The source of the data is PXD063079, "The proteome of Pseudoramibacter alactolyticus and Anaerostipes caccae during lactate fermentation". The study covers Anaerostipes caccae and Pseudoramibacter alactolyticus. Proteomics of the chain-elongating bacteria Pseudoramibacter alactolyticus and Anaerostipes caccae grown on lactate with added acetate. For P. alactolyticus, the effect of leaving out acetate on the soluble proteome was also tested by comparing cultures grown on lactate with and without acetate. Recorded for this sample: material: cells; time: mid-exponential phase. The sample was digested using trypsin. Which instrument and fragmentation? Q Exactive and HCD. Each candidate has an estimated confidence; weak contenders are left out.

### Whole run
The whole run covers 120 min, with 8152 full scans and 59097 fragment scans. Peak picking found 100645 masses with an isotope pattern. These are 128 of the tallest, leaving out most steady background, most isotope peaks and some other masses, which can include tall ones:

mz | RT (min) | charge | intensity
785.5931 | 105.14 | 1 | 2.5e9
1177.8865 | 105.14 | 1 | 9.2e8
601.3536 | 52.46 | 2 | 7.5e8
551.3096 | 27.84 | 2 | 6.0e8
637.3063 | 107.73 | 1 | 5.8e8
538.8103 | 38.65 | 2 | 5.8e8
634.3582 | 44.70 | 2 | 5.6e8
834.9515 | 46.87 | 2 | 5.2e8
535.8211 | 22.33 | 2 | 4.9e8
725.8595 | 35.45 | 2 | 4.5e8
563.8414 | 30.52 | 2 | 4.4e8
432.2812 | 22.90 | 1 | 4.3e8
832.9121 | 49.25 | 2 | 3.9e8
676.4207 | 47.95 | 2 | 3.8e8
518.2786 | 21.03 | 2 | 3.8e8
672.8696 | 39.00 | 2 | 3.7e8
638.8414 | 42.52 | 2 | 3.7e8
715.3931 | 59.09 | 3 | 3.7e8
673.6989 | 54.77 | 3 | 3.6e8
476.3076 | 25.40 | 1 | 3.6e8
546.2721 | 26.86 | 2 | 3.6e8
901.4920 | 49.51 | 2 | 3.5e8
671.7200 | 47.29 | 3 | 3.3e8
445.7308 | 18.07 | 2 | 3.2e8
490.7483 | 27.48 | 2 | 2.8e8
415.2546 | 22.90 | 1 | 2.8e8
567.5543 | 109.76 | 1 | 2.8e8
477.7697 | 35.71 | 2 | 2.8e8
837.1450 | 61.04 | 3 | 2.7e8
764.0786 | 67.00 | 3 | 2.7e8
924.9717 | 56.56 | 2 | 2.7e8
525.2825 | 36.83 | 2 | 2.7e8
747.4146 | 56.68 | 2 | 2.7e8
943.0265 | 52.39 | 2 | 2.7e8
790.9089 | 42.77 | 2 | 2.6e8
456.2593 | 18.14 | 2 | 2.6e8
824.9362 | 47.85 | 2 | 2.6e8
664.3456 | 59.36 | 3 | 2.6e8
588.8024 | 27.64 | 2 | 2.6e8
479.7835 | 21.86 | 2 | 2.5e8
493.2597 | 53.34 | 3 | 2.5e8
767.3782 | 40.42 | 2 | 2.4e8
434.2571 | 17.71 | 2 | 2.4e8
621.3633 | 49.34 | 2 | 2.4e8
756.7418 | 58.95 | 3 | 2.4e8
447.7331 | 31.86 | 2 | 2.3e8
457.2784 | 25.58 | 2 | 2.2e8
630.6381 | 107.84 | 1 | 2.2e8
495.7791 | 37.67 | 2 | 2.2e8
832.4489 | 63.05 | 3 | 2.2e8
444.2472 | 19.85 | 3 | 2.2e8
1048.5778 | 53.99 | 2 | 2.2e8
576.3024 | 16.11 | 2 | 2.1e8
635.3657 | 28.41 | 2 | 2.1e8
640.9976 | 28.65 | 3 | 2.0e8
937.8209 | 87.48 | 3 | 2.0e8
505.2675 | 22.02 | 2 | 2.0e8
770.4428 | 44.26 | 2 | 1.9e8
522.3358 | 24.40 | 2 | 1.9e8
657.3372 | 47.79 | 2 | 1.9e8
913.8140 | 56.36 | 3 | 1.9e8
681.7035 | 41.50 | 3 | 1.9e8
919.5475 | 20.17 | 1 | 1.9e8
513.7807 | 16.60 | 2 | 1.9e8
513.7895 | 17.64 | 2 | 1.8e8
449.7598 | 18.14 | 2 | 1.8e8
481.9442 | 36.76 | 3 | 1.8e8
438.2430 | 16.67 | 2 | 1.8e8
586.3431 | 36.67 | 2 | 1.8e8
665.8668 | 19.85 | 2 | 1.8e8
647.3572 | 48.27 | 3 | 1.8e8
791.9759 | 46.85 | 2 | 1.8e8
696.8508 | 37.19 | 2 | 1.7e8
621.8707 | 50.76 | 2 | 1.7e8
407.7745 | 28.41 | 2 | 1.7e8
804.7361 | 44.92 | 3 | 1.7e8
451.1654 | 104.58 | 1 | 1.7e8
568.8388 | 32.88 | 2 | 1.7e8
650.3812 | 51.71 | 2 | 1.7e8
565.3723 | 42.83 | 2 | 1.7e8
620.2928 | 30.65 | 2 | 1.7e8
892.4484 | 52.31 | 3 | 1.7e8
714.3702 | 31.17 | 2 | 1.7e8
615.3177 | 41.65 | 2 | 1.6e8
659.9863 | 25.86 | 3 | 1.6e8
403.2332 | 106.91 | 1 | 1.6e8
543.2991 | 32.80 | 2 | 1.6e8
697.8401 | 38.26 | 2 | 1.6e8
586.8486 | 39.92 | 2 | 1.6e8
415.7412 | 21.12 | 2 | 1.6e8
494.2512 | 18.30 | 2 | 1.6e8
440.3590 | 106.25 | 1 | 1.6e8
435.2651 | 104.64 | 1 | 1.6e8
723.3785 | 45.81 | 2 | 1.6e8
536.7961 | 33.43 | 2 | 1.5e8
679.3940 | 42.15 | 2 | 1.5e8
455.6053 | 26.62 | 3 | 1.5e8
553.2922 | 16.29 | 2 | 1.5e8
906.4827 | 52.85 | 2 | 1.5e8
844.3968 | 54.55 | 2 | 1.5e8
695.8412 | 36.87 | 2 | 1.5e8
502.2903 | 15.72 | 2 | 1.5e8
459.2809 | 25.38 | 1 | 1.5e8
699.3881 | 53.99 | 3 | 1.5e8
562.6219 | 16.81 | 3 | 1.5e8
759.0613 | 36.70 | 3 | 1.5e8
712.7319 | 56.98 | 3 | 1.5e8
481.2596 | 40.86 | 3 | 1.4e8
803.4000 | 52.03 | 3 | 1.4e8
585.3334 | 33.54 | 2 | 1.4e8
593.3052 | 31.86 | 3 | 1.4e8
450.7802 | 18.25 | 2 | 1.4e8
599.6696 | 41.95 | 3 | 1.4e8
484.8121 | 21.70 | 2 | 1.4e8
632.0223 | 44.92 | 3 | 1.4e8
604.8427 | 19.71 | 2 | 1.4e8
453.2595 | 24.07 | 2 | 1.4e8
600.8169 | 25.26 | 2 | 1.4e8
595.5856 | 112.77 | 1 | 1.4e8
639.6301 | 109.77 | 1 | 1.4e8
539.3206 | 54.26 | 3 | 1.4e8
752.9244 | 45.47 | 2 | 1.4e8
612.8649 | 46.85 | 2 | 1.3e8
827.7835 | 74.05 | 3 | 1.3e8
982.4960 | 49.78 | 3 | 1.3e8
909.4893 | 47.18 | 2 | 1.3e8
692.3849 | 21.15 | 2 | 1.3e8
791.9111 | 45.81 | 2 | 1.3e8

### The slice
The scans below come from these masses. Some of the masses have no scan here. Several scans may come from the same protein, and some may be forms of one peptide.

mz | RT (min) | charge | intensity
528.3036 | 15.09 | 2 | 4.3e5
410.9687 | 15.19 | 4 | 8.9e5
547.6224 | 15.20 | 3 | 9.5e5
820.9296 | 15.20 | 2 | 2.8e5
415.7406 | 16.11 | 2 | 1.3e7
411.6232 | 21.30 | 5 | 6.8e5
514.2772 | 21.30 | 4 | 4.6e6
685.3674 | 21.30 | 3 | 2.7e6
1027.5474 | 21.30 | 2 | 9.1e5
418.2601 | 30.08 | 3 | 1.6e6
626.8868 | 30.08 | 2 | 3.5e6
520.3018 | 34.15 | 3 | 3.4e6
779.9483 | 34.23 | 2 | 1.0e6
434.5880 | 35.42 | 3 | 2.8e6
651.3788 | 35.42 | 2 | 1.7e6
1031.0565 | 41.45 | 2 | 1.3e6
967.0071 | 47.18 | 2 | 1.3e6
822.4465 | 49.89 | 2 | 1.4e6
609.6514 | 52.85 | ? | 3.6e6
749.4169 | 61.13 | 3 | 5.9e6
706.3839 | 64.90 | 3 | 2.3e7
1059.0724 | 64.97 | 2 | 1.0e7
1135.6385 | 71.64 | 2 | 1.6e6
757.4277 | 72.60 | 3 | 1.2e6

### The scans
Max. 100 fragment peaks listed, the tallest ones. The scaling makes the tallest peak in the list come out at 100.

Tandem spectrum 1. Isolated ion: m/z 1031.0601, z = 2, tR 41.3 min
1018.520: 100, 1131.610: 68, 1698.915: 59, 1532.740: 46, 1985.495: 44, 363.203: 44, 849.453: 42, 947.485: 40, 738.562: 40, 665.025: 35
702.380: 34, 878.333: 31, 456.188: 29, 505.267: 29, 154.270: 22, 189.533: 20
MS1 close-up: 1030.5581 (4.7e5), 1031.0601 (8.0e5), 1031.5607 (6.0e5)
Best candidate: KAYPELQVIAGNVATAEGTK picked at isotope +1
Match confidence: 90%
Close rivals: none close
Labelled peaks: 505.267 [y5]; 947.485 [y10]; 1018.520 [y11 +A]; 1131.610 [y12 +I]; 849.453 [y17^2]; 363.203 [b3 +KAY]; 702.380 [b6 +PEL]

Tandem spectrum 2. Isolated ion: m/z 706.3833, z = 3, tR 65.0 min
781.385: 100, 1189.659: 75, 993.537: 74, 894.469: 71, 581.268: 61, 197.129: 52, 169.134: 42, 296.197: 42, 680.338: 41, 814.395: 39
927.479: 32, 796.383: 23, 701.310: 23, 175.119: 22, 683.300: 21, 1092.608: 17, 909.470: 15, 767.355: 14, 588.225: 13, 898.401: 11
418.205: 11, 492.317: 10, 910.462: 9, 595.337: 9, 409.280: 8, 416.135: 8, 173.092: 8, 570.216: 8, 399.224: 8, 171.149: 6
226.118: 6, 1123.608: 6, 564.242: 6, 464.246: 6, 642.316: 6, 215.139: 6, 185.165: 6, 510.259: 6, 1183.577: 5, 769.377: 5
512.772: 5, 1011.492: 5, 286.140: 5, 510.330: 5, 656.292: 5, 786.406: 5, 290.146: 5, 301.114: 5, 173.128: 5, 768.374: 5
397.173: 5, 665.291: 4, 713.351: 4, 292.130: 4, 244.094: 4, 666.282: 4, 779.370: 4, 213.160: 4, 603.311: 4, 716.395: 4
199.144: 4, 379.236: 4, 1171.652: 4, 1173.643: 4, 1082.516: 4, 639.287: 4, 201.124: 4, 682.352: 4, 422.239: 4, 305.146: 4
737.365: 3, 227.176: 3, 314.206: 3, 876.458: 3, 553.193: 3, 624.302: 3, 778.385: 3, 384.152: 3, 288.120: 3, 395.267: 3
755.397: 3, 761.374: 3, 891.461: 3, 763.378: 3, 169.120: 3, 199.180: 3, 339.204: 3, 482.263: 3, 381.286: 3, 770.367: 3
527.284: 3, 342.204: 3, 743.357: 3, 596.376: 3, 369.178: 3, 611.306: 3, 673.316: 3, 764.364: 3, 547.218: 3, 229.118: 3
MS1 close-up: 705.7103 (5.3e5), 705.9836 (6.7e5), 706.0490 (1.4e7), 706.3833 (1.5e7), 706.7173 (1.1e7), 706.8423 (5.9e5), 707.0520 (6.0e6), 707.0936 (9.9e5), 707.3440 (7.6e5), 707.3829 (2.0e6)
Best candidate: TADQGDLLIPVVITVYQDR picked at isotope +1
Match confidence: 90%
Close rivals: none close
Labelled peaks: 175.119 [y1 +R]; 290.146 [y2 +D]; 418.205 [y3 +Q]; 581.268 [y4 +Y]; 680.338 [y5 +V]; 781.385 [y6 +T]; 894.469 [y7 +I]; 993.537 [y8 +V]; 1092.608 [y9 +V]; 1189.659 [y10 +P]; 595.337 [y10^2]; 173.092 [b2 +TA]; 288.120 [b3 +D]; 588.225 [b6 +QGD]; 701.310 [b7 +L]; 814.395 [b8 +L]; 927.479 [b9 +I]; 1123.608 [b11 +PV]; 564.242 [y4-NH3]; 763.378 [y6-H2O]; 764.364 [y6-NH3]; 876.458 [y7-H2O]; 1171.652 [y10-H2O]; 570.216 [b6-H2O]; 683.300 [b7-H2O]; 796.383 [b8-H2O]; 909.470 [b9-H2O]; 673.316 [a7]; 169.134 [int PV-CO]; 171.149 [int VV-CO]; 173.128 [int TV-CO]; 185.165 [int VI-CO]; 197.129 [int PV]; 199.144 [int VV]; 199.180 [int LL-CO]; 201.124 [int TV]; 213.160 [int VI]; 215.139 [int IT]; 227.176 [int LL]; 229.118 [int DL]; 244.094 [int DQ]; 286.140 [int GDL]; 292.130 [int YQ]; 296.197 [int PVV]; 301.114 [int DQG]; 314.206 [int VIT]; 342.204 [int DLL]; 399.224 [int GDLL]; 409.280 [int IPVV]; 510.330 [int PVVIT]

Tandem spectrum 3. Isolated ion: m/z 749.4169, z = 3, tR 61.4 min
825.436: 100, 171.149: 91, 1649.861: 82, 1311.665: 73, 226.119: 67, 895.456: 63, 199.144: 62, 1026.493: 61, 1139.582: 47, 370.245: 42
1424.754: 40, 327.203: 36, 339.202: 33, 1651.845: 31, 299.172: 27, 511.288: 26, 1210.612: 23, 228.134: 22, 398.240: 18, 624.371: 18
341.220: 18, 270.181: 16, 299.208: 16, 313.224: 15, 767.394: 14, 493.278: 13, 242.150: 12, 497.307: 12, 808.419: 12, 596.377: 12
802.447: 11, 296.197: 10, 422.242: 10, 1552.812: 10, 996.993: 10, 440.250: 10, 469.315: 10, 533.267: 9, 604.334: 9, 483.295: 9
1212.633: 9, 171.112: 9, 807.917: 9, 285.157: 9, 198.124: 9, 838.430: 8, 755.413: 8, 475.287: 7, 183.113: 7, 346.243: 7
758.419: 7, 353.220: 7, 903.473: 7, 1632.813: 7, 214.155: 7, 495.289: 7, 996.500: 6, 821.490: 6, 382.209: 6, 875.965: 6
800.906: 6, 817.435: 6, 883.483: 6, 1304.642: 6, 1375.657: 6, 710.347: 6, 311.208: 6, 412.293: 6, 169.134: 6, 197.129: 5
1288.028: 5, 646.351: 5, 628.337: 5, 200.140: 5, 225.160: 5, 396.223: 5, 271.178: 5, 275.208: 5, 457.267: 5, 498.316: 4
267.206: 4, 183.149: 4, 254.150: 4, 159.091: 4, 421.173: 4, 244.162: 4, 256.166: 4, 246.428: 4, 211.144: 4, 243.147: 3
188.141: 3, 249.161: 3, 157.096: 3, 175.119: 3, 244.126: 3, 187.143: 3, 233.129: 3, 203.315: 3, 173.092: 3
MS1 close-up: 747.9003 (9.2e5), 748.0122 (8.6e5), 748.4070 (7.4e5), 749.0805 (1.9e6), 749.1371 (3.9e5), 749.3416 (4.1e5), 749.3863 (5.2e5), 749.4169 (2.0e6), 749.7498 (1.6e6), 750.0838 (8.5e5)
Best candidate: VVAGIGVPQITAIMGAYEEAKK picked at isotope +1
Match confidence: 99%
Close rivals: none close
Labelled peaks: 275.208 [y2 +KK]; 346.243 [y3 +A]; 475.287 [y4 +E]; 604.334 [y5 +E]; 767.394 [y6 +Y]; 838.430 [y7 +A]; 895.456 [y8 +G]; 1026.493 [y9 +M]; 1139.582 [y10 +I]; 1210.612 [y11 +A]; 1311.665 [y12 +T]; 1424.754 [y13 +I]; 1552.812 [y14 +Q]; 1649.861 [y15 +P]; 825.436 [y15^2]; 903.473 [y17^2 +GV]; 199.144 [b2 +VV]; 270.181 [b3 +A]; 327.203 [b4 +G]; 497.307 [b6 +IG]; 596.377 [b7 +V]; 821.490 [b9 +PQ]; 1632.813 [y15-NH3]; 171.149 [a2]; 299.208 [a4]; 469.315 [a6]; 157.096 [int GV]; 169.134 [int VP-CO]; 171.112 [int VA]; 173.092 [int TA]; 197.129 [int VP]; 198.124 [int PQ-CO]; 200.140 [int AK]; 214.155 [int QI-CO]; 226.119 [int PQ]; 228.134 [int VAG]; 242.150 [int QI]; 254.150 [int GVP]; 299.172 [int AGIG]; 339.202 [int PQI]; 341.220 [int VAGI]; 382.209 [int GVPQ]; 421.173 [int GAYE]; 440.250 [int PQIT]; 511.288 [int PQITA]; 624.371 [int PQITAI]

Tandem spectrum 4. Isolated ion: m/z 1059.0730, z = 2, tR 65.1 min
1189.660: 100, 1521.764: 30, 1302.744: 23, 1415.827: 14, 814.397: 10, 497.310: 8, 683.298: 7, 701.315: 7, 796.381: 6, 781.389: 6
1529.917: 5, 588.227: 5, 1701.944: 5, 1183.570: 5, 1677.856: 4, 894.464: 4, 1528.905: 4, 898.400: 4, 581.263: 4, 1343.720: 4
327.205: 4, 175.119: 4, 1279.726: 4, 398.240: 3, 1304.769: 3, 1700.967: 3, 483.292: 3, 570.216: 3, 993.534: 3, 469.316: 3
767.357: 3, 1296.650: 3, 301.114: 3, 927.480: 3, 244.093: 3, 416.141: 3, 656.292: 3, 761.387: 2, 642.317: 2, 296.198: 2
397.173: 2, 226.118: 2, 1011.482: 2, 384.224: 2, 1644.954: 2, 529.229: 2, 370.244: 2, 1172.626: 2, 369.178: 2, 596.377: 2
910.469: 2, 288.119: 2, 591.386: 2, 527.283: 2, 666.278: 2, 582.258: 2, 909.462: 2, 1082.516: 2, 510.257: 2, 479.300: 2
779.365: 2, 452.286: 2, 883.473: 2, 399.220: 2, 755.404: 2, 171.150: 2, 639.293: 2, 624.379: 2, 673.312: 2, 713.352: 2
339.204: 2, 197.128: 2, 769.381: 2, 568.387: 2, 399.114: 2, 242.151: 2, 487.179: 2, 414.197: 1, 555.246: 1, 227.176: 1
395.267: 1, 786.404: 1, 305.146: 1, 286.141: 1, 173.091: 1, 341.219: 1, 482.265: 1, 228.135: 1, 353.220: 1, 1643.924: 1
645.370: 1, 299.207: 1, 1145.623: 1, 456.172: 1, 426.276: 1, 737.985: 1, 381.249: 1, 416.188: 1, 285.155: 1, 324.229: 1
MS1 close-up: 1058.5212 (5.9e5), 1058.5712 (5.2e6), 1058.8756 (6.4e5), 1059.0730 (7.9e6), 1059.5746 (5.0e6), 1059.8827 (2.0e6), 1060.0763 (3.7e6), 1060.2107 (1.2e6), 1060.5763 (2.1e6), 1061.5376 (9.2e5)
Best candidate: VVAGIGVPQITAIMGAYEEAK
Match confidence: 99%
Close rivals: none close
Labelled peaks: 639.293 [y5]; 767.357 [y7 +GA]; 898.400 [y8 +M]; 1011.482 [y9 +I]; 1082.516 [y10 +A]; 1183.570 [y11 +T]; 1296.650 [y12 +I]; 1521.764 [y14 +PQ]; 761.387 [y14^2]; 1677.856 [y16 +GV]; 327.205 [b4]; 497.310 [b6 +IG]; 596.377 [b7 +V]; 479.300 [b6-H2O]; 171.150 [a2]; 299.207 [a4]; 469.316 [a6]
Likely co-fragmented peptide: TADQGDLLIPVVITVYQDR/2 at m/z 1058.56, with 173.091 [b2]; 175.119 [y1]; 288.119 [b3]; 588.227 [b6]; 701.315 [b7]; 781.389 [y6]; 814.397 [b8]; 894.464 [y7]; 927.480 [b9]; 993.534 [y8]; 1189.660 [y10]; 1302.744 [y11]; 1415.827 [y12]; 1528.905 [y13]; 1700.967 [y15]

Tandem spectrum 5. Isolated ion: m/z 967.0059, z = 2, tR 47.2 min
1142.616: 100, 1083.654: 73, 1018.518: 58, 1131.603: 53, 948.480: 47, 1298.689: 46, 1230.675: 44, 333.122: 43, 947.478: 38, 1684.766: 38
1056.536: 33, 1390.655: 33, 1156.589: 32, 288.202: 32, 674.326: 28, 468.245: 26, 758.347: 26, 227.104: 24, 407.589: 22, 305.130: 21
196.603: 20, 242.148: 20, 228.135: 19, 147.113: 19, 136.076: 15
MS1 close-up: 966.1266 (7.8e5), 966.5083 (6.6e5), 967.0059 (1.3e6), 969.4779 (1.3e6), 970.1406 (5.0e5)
Best candidate: AYPELQVIAGNVATAEGTK picked at isotope +1
Match confidence: 80%
Close rivals: AYPELQ[+0.9840]VIAGNVATAEGTK 5%
Labelled peaks, taking the likeliest candidate: 147.113 [y1 +K]; 947.478 [y10]; 1018.518 [y11 +A]; 1131.603 [y12 +I]; 1230.675 [y13 +V]; 1156.589 [b11]; 468.245 [int PELQ]; 136.076 [immonium Y]; 948.480 [y10 iso1]

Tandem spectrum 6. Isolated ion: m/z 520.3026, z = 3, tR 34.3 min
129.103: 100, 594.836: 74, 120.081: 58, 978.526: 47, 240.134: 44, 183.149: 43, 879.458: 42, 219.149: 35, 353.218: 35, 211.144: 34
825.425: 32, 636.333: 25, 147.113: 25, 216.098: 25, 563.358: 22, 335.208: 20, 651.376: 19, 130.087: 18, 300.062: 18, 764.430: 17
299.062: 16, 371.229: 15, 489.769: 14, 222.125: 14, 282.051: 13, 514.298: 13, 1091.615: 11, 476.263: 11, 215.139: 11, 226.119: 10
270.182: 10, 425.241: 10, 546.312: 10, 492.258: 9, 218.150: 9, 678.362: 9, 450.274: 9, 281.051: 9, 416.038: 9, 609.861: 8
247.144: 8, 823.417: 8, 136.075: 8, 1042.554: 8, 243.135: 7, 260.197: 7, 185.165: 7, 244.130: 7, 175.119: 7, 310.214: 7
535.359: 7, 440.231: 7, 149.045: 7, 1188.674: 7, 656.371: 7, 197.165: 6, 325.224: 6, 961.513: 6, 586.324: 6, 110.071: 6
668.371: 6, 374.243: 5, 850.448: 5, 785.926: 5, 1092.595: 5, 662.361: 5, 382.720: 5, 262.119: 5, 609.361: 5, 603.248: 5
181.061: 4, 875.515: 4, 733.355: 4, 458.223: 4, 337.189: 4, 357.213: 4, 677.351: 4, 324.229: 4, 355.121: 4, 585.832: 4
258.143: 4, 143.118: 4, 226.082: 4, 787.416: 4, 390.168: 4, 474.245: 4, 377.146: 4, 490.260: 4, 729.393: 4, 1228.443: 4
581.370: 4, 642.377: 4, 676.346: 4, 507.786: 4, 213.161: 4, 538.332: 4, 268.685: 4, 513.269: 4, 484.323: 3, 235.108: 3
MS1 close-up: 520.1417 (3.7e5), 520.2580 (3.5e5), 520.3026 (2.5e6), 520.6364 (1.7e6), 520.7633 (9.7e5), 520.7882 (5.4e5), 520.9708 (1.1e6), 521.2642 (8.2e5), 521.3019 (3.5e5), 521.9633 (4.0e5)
Best candidate: EKLPIVDKDFNLK
Match confidence: 99%
Close rivals: none close
Labelled peaks: 147.113 [y1 +K]; 260.197 [y2 +L]; 374.243 [y3 +N]; 636.333 [y5 +DF]; 764.430 [y6 +K]; 382.720 [y6^2]; 879.458 [y7 +D]; 440.231 [y7^2]; 978.526 [y8 +V]; 489.769 [y8^2]; 1091.615 [y9 +I]; 546.312 [y9^2]; 1188.674 [y10 +P]; 594.836 [y10^2]; 651.376 [y11^2 +L]; 258.143 [b2 +EK]; 371.229 [b3 +L]; 581.370 [b5 +PI]; 129.103 [y1-H2O]; 130.087 [y1-NH3]; 357.213 [y3-NH3]; 961.513 [y8-NH3]; 585.832 [y10-H2O^2]; 586.324 [y10-NH3^2]; 642.377 [y11-H2O^2]; 240.134 [b2-H2O]; 353.218 [b3-H2O]; 450.274 [b4-H2O]; 563.358 [b5-H2O]; 514.298 [parent-H2O^3]; 183.149 [int LP-CO]; 185.165 [int IV-CO]; 211.144 [int LP]; 213.161 [int IV]; 244.130 [int DK]; 262.119 [int FN]; 310.214 [int PIV]; 324.229 [int LPI]; 377.146 [int DFN]; 425.241 [int PIVD]; 458.223 [int VDKD]; 120.081 [immonium F]

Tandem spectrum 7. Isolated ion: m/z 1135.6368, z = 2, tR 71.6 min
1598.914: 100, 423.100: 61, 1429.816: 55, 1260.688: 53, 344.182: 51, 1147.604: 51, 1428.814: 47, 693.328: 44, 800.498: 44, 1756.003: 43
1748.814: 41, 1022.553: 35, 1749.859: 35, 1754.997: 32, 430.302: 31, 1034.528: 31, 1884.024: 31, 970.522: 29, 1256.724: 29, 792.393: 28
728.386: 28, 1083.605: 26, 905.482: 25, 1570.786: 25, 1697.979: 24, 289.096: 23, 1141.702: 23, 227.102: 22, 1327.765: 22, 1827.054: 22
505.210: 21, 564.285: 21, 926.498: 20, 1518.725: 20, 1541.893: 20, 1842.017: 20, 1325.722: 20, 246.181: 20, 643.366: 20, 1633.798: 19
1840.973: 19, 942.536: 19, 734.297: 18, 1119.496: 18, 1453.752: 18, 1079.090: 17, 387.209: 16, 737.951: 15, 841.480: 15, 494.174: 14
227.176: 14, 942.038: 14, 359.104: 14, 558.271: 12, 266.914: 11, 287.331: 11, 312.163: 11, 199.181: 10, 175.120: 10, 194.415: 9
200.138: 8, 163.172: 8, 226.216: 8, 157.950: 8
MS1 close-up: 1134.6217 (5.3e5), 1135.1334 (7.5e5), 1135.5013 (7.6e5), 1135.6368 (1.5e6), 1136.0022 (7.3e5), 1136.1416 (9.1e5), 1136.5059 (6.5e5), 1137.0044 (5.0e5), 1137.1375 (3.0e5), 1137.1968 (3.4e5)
Best candidate: LLC[+57.0215]GAGVGITADILDRVDALVK picked at isotope +1
Match confidence: 99%
Close rivals: none close
Labelled peaks: 246.181 [y2 +VK]; 430.302 [y4 +AL]; 800.498 [y7 +RVD]; 1141.702 [y10 +ILD]; 1256.724 [y11 +D]; 1327.765 [y12 +A]; 1428.814 [y13 +T]; 1541.893 [y14 +I]; 1598.914 [y15 +G]; 1697.979 [y16 +V]; 1754.997 [y17 +G]; 942.038 [y19^2 +GA]; 227.176 [b2 +LL]; 387.209 [b3 +C[+57.0215]]; 728.386 [b8]; 199.181 [a2]; 289.096 [int C[+57.0215]GA]; 942.536 [y19^2 iso1]; 1429.816 [y13 iso1]; 1756.003 [y17 iso1]

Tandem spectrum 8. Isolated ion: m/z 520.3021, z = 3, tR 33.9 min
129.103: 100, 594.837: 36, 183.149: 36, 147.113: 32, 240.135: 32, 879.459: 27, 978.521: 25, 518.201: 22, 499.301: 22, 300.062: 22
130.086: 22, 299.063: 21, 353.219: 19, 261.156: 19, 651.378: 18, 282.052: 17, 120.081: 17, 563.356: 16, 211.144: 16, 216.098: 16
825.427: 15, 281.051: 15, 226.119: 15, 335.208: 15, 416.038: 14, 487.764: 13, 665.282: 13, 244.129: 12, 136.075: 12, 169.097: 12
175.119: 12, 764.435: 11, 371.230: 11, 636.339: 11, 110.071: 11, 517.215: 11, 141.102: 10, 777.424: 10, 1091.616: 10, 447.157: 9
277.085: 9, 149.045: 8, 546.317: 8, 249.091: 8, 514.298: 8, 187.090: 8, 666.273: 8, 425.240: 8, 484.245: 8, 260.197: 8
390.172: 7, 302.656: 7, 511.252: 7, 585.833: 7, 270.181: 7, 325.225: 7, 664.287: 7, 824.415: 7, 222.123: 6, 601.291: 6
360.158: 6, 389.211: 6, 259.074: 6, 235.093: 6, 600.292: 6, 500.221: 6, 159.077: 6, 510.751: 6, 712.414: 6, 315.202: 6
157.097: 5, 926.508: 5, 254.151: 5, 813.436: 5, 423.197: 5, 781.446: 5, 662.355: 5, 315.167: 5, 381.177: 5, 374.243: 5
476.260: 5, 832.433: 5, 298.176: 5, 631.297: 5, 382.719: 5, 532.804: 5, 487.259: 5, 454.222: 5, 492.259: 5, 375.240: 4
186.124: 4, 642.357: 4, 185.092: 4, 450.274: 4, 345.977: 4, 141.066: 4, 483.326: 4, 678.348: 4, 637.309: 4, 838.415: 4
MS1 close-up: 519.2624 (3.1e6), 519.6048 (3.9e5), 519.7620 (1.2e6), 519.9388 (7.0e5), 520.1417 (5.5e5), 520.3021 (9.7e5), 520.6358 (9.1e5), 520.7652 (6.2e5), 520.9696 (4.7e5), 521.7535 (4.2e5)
The same precursor as scan 6 and at about the same time. Shared peaks include that scan's y6, y6^2, y7, y8, y9, y9^2, y10^2 and y11^2.
Best candidate: EKLPIVDKDFNLK
Match confidence: 99%
Close rivals: none close
Labelled peaks: 147.113 [y1 +K]; 260.197 [y2 +L]; 374.243 [y3 +N]; 261.156 [y4^2 +F]; 636.339 [y5 +D]; 764.435 [y6 +K]; 382.719 [y6^2]; 879.459 [y7 +D]; 978.521 [y8 +V]; 1091.616 [y9 +I]; 546.317 [y9^2]; 594.837 [y10^2 +P]; 651.378 [y11^2 +L]; 371.230 [b3 +EKL]; 129.103 [y1-H2O]; 130.086 [y1-NH3]; 585.833 [y10-H2O^2]; 240.135 [b2-H2O]; 353.219 [b3-H2O]; 450.274 [b4-H2O]; 563.356 [b5-H2O]; 514.298 [parent-H2O^3]; 425.240 [int PIVD]; 120.081 [immonium F]

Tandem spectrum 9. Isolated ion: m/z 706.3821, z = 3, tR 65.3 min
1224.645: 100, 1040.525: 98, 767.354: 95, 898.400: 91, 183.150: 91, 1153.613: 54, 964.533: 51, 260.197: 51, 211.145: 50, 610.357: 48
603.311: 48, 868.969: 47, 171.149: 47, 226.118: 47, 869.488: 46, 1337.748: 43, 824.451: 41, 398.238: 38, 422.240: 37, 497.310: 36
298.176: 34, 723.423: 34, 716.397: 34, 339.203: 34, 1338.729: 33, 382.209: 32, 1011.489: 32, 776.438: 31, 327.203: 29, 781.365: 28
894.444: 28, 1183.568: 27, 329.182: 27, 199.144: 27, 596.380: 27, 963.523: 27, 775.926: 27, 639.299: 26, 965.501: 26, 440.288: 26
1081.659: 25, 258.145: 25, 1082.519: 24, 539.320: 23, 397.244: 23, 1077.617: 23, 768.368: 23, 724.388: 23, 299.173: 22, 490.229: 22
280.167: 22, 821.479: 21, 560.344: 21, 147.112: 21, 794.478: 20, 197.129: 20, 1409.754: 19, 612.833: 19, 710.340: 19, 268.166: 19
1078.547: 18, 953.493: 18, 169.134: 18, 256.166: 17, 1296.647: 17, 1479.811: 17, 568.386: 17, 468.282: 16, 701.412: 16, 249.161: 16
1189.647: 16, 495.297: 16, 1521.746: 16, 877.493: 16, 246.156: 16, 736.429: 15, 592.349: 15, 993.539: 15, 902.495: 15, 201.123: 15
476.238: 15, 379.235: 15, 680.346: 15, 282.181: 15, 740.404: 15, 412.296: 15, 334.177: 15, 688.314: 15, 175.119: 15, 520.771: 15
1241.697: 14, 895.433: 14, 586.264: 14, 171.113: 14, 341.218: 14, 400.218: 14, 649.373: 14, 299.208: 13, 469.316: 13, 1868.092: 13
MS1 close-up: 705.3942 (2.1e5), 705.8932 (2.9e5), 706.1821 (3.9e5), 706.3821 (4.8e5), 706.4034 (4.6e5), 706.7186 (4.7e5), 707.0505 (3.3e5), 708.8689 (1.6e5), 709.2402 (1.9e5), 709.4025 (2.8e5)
The same neutral mass as scan 4, in a different charge state and at about the same time. Recurring here: that scan's y5, y7, y8, y9, y10, y11, y12 and y14.
Best candidate: VVAGIGVPQITAIMGAYEEAK
Match confidence: 99%
Close rivals: none close
Labelled peaks: 147.112 [y1 +K]; 476.238 [y4 +EEA]; 639.299 [y5 +Y]; 710.340 [y6 +A]; 767.354 [y7 +G]; 898.400 [y8 +M]; 1011.489 [y9 +I]; 1082.519 [y10 +A]; 1183.568 [y11 +T]; 1296.647 [y12 +I]; 1521.746 [y14 +PQ]; 199.144 [b2 +VV]; 327.203 [b4 +AG]; 440.288 [b5 +I]; 497.310 [b6 +G]; 596.380 [b7 +V]; 821.479 [b9 +PQ]; 201.123 [y2-NH3]; 329.182 [y3-H2O]; 171.149 [a2]; 299.208 [a4]; 469.316 [a6]; 568.386 [a7]; 299.173 [int AGIG]; 339.203 [int PQI]; 341.218 [int VAGI]; 382.209 [int GVPQ]

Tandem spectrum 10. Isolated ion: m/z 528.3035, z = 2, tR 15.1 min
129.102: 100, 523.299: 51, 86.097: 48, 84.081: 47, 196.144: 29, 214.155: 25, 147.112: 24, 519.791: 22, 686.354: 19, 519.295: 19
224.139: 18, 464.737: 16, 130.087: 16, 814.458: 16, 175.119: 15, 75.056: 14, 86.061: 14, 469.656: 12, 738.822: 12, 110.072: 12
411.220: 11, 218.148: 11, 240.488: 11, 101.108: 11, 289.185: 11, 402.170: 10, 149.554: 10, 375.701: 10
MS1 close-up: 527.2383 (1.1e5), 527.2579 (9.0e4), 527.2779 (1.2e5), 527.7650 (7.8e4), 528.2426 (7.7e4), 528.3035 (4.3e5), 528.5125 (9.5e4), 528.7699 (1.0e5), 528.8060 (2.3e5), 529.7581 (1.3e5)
Best candidate: QIKYPHAAK
Match confidence: 99%
Close rivals: none close
Labelled peaks: 147.112 [y1 +K]; 218.148 [y2 +A]; 289.185 [y3 +A]; 523.299 [y5 +PH]; 686.354 [y6 +Y]; 814.458 [y7 +K]; 129.102 [y1-H2O]; 130.087 [y1-NH3]; 224.139 [b2-H2O]; 375.701 [b6-NH3^2]; 411.220 [b7-NH3^2]; 214.155 [a2]; 519.295 [parent-H2O^2]; 519.791 [parent-NH3^2]; 84.081 [immonium K-NH3]; 86.097 [immonium L/I]; 101.108 [immonium K]; 110.072 [immonium H]

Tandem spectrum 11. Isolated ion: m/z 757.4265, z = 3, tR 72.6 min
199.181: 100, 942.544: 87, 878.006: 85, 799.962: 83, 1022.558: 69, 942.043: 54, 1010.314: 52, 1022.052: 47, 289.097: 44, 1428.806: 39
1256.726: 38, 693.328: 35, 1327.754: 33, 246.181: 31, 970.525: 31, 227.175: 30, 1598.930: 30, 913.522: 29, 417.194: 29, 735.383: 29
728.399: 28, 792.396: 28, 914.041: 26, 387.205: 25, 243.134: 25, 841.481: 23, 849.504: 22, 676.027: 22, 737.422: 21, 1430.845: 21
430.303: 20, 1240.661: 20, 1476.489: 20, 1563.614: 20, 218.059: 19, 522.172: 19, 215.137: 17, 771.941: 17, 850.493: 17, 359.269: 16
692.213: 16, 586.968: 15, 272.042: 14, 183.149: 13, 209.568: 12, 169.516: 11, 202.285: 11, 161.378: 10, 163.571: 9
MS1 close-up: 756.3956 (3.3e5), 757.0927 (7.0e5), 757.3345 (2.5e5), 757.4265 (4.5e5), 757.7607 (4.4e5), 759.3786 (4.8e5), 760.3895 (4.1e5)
Best candidate: LLC[+57.0215]GAGVGITADILDRVDALVK picked at isotope +1
Match confidence: 99%
Close rivals: none close
Labelled peaks: 246.181 [y2 +VK]; 359.269 [y3 +L]; 430.303 [y4 +A]; 1256.726 [y11]; 1327.754 [y12 +A]; 1428.806 [y13 +T]; 1598.930 [y15 +GI]; 799.962 [y15^2]; 849.504 [y16^2 +V]; 878.006 [y17^2 +G]; 913.522 [y18^2 +A]; 942.043 [y19^2 +G]; 1022.052 [y20^2 +C[+57.0215]]; 227.175 [b2 +LL]; 387.205 [b3 +C[+57.0215]]; 199.181 [a2]; 215.137 [int IT]; 218.059 [int C[+57.0215]G]; 289.097 [int C[+57.0215]GA]; 942.544 [y19^2 iso1]; 1022.558 [y20^2 iso1]

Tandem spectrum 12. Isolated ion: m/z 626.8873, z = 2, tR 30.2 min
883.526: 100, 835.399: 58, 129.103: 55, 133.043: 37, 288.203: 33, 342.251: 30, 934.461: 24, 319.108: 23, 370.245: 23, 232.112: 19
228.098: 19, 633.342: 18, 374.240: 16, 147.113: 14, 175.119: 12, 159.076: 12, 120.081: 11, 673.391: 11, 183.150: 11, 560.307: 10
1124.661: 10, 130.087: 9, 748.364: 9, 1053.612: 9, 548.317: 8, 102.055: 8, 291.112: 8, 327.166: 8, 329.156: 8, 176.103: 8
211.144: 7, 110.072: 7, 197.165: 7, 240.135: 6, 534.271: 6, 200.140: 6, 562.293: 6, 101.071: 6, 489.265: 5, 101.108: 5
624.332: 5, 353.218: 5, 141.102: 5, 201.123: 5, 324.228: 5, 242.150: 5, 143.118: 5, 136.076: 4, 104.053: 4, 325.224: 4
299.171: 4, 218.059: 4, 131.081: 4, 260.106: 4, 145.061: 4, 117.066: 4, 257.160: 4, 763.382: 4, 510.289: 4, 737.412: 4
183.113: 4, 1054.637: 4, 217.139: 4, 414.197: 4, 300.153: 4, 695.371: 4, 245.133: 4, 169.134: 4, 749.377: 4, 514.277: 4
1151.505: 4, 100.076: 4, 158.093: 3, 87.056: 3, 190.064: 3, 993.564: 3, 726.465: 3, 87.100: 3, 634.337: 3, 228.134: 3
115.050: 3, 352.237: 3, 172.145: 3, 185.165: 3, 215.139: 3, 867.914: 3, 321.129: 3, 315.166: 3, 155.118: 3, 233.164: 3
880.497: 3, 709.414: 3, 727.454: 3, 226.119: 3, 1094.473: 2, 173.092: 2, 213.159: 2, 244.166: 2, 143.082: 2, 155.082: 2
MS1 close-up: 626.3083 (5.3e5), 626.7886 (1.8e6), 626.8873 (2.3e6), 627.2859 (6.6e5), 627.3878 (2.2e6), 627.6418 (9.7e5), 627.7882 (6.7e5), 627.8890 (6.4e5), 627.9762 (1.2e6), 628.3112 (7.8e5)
Best candidate: KAGIPIIADGGIK
Match confidence: 99%
Close rivals: none close
Labelled peaks: 147.113 [y1 +K]; 374.240 [y4 +GGI]; 489.265 [y5 +D]; 560.307 [y6 +A]; 673.391 [y7 +I]; 883.526 [y9 +PI]; 1053.612 [y11 +GI]; 1124.661 [y12 +A]; 200.140 [b2 +KA]; 257.160 [b3 +G]; 370.245 [b4 +I]; 993.564 [b11]; 129.103 [y1-H2O]; 130.087 [y1-NH3]; 183.113 [b2-NH3]; 240.135 [b3-NH3]; 352.237 [b4-H2O]; 353.218 [b4-NH3]; 101.108 [a1]; 172.145 [a2]; 342.251 [a4]; 228.134 [int GGI]; 242.150 [int AGI]; 300.153 [int IAD]; 324.228 [int IPI]; 510.289 [int PIIAD]
Likely co-fragmented peptide: TGC[+57.0215]VSDVMDLR/2 at m/z 626.79, with 159.076 [b2]; 175.119 [y1]; 288.203 [y2]; 319.108 [b3]; 534.271 [y4]; 633.342 [y5]; 748.364 [y6]; 835.399 [y7]; 934.461 [y8]

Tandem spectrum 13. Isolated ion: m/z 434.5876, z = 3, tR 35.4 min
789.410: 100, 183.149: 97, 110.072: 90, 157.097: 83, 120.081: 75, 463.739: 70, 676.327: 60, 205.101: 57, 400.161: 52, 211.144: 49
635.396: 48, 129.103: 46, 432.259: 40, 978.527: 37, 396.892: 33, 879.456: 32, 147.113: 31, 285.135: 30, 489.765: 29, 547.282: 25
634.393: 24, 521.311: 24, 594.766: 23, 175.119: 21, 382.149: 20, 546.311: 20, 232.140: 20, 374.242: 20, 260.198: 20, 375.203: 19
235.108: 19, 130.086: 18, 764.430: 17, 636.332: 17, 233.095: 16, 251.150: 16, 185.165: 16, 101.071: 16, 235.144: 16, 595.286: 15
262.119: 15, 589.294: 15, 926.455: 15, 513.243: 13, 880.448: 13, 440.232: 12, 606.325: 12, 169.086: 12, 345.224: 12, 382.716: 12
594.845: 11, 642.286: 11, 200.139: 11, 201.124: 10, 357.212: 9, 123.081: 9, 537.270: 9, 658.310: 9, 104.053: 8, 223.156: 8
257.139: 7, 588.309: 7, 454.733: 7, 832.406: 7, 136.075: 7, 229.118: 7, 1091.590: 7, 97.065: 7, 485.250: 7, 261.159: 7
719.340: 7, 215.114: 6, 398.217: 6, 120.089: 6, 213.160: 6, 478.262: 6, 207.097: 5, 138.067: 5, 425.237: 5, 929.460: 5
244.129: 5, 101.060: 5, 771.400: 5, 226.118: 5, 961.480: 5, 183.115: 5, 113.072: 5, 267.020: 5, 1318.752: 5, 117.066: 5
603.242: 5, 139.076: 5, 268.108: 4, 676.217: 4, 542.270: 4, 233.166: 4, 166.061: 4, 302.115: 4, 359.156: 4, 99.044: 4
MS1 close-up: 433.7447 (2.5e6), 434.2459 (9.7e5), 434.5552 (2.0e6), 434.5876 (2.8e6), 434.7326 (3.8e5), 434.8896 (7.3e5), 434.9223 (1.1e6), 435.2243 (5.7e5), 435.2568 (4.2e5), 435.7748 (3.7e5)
Relative to scan 8, this peptide measures about 257.14 Da lighter. Recurring here: that scan's y4^2, y5, y6, y6^2, y7, y8, y9^2 and y10^2.
Best candidate: LPIVDKDFNLK
Match confidence: 99%
Close rivals: none close
Labelled peaks: 147.113 [y1 +K]; 260.198 [y2 +L]; 374.242 [y3 +N]; 521.311 [y4 +F]; 261.159 [y4^2]; 636.332 [y5 +D]; 764.430 [y6 +K]; 382.716 [y6^2]; 879.456 [y7 +D]; 440.232 [y7^2]; 978.527 [y8 +V]; 489.765 [y8^2]; 1091.590 [y9 +I]; 546.311 [y9^2]; 594.845 [y10^2 +P]; 396.892 [y10^3]; 211.144 [b2 +LP]; 129.103 [y1-H2O]; 130.086 [y1-NH3]; 357.212 [y3-NH3]; 961.480 [y8-NH3]; 183.149 [a2]; 359.156 [int DKD]; 375.203 [int FNL]; 425.237 [int PIVD]; 120.081 [immonium F]

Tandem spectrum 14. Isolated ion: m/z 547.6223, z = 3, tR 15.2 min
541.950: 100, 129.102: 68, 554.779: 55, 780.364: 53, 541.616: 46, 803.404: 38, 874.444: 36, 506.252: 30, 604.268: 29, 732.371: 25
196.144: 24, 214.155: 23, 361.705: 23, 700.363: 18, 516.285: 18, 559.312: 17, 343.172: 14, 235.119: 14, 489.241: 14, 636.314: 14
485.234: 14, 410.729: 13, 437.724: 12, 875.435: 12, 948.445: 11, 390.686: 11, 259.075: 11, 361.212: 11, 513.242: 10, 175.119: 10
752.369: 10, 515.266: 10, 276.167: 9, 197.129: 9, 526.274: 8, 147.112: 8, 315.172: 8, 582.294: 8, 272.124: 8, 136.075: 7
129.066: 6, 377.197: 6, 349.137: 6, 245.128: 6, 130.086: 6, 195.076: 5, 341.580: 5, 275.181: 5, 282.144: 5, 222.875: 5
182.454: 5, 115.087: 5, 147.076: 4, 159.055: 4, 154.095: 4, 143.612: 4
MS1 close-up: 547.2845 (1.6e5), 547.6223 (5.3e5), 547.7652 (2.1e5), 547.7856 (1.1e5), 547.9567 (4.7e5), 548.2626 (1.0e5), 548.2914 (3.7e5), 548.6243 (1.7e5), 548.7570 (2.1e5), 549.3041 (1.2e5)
Against scan 10, this peptide measures about 585.25 Da heavier. Shifted by that mass: that scan's y1 to 732.371 (y6 here), y2 to 803.404 (y7 here), y3 to 874.444 (y8 here).
Best candidate: QIKYPHAAKDEQGR
Match confidence: 99%
Close rivals: none close
Labelled peaks: 175.119 [y1 +R]; 489.241 [y4 +EQG]; 245.128 [y4^2]; 604.268 [y5 +D]; 732.371 [y6 +K]; 803.404 [y7 +A]; 874.444 [y8 +A]; 437.724 [y8^2]; 506.252 [y9^2 +H]; 554.779 [y10^2 +P]; 636.314 [y11^2 +Y]; 700.363 [y12^2 +K]; 343.172 [y3-NH3]; 516.285 [b4-NH3]; 410.729 [b7-H2O^2]; 214.155 [a2]; 541.616 [parent-H2O^3]; 541.950 [parent-NH3^3]; 235.119 [int PH]; 377.197 [int PHAA]; 136.075 [immonium Y]

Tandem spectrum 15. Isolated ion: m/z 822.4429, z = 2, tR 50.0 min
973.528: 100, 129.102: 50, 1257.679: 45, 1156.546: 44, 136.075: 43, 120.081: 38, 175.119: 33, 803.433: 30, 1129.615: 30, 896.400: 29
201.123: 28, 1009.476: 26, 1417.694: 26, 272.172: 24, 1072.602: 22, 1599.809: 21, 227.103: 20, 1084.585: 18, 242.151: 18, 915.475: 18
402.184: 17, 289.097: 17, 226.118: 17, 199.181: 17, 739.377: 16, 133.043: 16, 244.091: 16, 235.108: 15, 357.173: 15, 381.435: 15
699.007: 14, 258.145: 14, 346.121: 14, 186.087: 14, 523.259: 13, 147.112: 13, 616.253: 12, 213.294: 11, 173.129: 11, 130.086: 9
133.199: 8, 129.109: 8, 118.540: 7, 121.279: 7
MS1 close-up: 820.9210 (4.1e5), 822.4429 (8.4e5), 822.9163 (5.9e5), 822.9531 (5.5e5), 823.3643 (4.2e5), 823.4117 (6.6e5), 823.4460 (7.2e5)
Best candidate: LLC[+57.0215]GAGVGITADILDR
Match confidence: 90%
Close rivals: none close
Labelled peaks: 175.119 [y1 +R]; 803.433 [y7]; 973.528 [y9 +GI]; 1072.602 [y10 +V]; 1129.615 [y11 +G]; 1257.679 [y13 +GA]; 1417.694 [y14 +C[+57.0215]]; 199.181 [a2]; 186.087 [int GAG]; 289.097 [int C[+57.0215]GA]; 346.121 [int C[+57.0215]GAG]; 133.043 [immonium C(cam)]

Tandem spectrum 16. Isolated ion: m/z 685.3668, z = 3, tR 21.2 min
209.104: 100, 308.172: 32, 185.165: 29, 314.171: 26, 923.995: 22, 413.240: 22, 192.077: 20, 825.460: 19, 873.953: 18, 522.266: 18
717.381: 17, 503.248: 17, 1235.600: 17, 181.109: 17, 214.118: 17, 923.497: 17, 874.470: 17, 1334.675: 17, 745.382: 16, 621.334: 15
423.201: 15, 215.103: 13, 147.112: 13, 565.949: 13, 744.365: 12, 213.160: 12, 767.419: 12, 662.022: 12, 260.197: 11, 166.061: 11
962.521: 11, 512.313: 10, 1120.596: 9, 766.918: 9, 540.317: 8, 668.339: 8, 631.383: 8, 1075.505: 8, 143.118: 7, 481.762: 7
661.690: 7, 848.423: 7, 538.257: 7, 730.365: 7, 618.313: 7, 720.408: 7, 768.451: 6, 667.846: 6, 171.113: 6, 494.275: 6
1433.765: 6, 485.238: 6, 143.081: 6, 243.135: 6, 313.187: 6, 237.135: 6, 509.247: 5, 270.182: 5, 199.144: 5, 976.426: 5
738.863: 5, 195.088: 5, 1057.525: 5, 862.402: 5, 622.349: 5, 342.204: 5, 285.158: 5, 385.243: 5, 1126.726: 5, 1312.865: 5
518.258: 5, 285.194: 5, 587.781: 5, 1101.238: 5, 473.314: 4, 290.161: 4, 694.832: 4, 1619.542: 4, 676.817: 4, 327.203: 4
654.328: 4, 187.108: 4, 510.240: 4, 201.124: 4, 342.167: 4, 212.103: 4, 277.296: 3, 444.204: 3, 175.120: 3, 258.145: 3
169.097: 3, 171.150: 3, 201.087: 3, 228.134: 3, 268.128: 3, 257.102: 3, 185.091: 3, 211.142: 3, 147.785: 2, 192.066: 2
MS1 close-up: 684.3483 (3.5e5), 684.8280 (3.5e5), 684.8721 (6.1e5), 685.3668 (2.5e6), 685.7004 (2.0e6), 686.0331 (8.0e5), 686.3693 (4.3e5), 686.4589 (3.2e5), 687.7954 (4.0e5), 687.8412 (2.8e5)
Best candidate: AHVDVVVVDSAHGHSANVLK
Match confidence: 99%
Close rivals: none close
Labelled peaks: 147.112 [y1 +K]; 260.197 [y2 +L]; 473.314 [y4 +NV]; 631.383 [y6 +SA]; 768.451 [y7 +H]; 825.460 [y8 +G]; 413.240 [y8^2]; 962.521 [y9 +H]; 481.762 [y9^2]; 1120.596 [y11 +SA]; 1235.600 [y12 +D]; 618.313 [y12^2]; 1334.675 [y13 +V]; 667.846 [y13^2]; 1433.765 [y14 +V]; 717.381 [y14^2]; 766.918 [y15^2 +V]; 873.953 [y17^2 +DV]; 923.497 [y18^2 +V]; 661.690 [y19^3 +H]; 209.104 [b2 +AH]; 308.172 [b3 +V]; 423.201 [b4 +D]; 212.103 [b4^2]; 522.266 [b5 +V]; 621.334 [b6 +V]; 720.408 [b7 +V]; 848.423 [b17^2]; 290.161 [b3-H2O]; 181.109 [a2]; 494.275 [a5]; 171.150 [int VV-CO]; 185.165 [int VL-CO]; 187.108 [int VD-CO]; 195.088 [int HG]; 199.144 [int VV]; 213.160 [int VL]; 214.118 [int NV]; 215.103 [int VD]; 237.135 [int HV]; 285.158 [int ANV]; 314.171 [int VDV]; 327.203 [int NVL]; 662.022 [y19^3 iso1]; 767.419 [y15^2 iso1]; 923.995 [y18^2 iso1]

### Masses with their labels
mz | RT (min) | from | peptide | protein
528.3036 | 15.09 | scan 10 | QIKYPHAAK | guaB
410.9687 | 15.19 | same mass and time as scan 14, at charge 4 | QIKYPHAAKDEQGR | guaB
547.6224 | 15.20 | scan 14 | QIKYPHAAKDEQGR | guaB
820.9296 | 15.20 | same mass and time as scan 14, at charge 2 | QIKYPHAAKDEQGR | guaB
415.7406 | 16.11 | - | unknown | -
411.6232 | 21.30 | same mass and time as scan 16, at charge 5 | AHVDVVVVDSAHGHSANVLK | guaB
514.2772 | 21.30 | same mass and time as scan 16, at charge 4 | AHVDVVVVDSAHGHSANVLK | guaB
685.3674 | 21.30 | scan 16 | AHVDVVVVDSAHGHSANVLK | guaB
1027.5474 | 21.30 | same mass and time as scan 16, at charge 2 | AHVDVVVVDSAHGHSANVLK | guaB
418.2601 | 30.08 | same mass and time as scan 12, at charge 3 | KAGIPIIADGGIK | guaB
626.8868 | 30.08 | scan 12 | KAGIPIIADGGIK | guaB
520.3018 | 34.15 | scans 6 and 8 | EKLPIVDKDFNLK | guaB
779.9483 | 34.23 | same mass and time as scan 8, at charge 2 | EKLPIVDKDFNLK | guaB
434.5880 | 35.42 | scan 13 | LPIVDKDFNLK | guaB
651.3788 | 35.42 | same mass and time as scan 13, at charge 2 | LPIVDKDFNLK | guaB
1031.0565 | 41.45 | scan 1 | KAYPELQVIAGNVATAEGTK picked at isotope +1 | guaB
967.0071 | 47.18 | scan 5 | AYPELQVIAGNVATAEGTK picked at isotope +1 (uncertain) | guaB
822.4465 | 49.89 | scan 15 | LLC[+57.0215]GAGVGITADILDR | guaB
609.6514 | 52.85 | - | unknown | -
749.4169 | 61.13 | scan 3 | VVAGIGVPQITAIMGAYEEAKK picked at isotope +1 | guaB
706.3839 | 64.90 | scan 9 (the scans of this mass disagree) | VVAGIGVPQITAIMGAYEEAK | guaB
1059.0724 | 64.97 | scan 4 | VVAGIGVPQITAIMGAYEEAK | guaB
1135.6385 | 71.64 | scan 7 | LLC[+57.0215]GAGVGITADILDRVDALVK picked at isotope +1 | guaB
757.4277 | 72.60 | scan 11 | LLC[+57.0215]GAGVGITADILDRVDALVK picked at isotope +1 | guaB

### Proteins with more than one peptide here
- Scans 1, 3, 4, 5, 6, 7, 8, 9, 10, 11, 12, 13, 14, 15 and 16: 12 peptides of Inosine-5'-monophosphate dehydrogenase (guaB, B0MGB3, Anaerostipes caccae). These scans cover residues 179-191, 202-257, 264-283 and 307-340 of its 484 residues.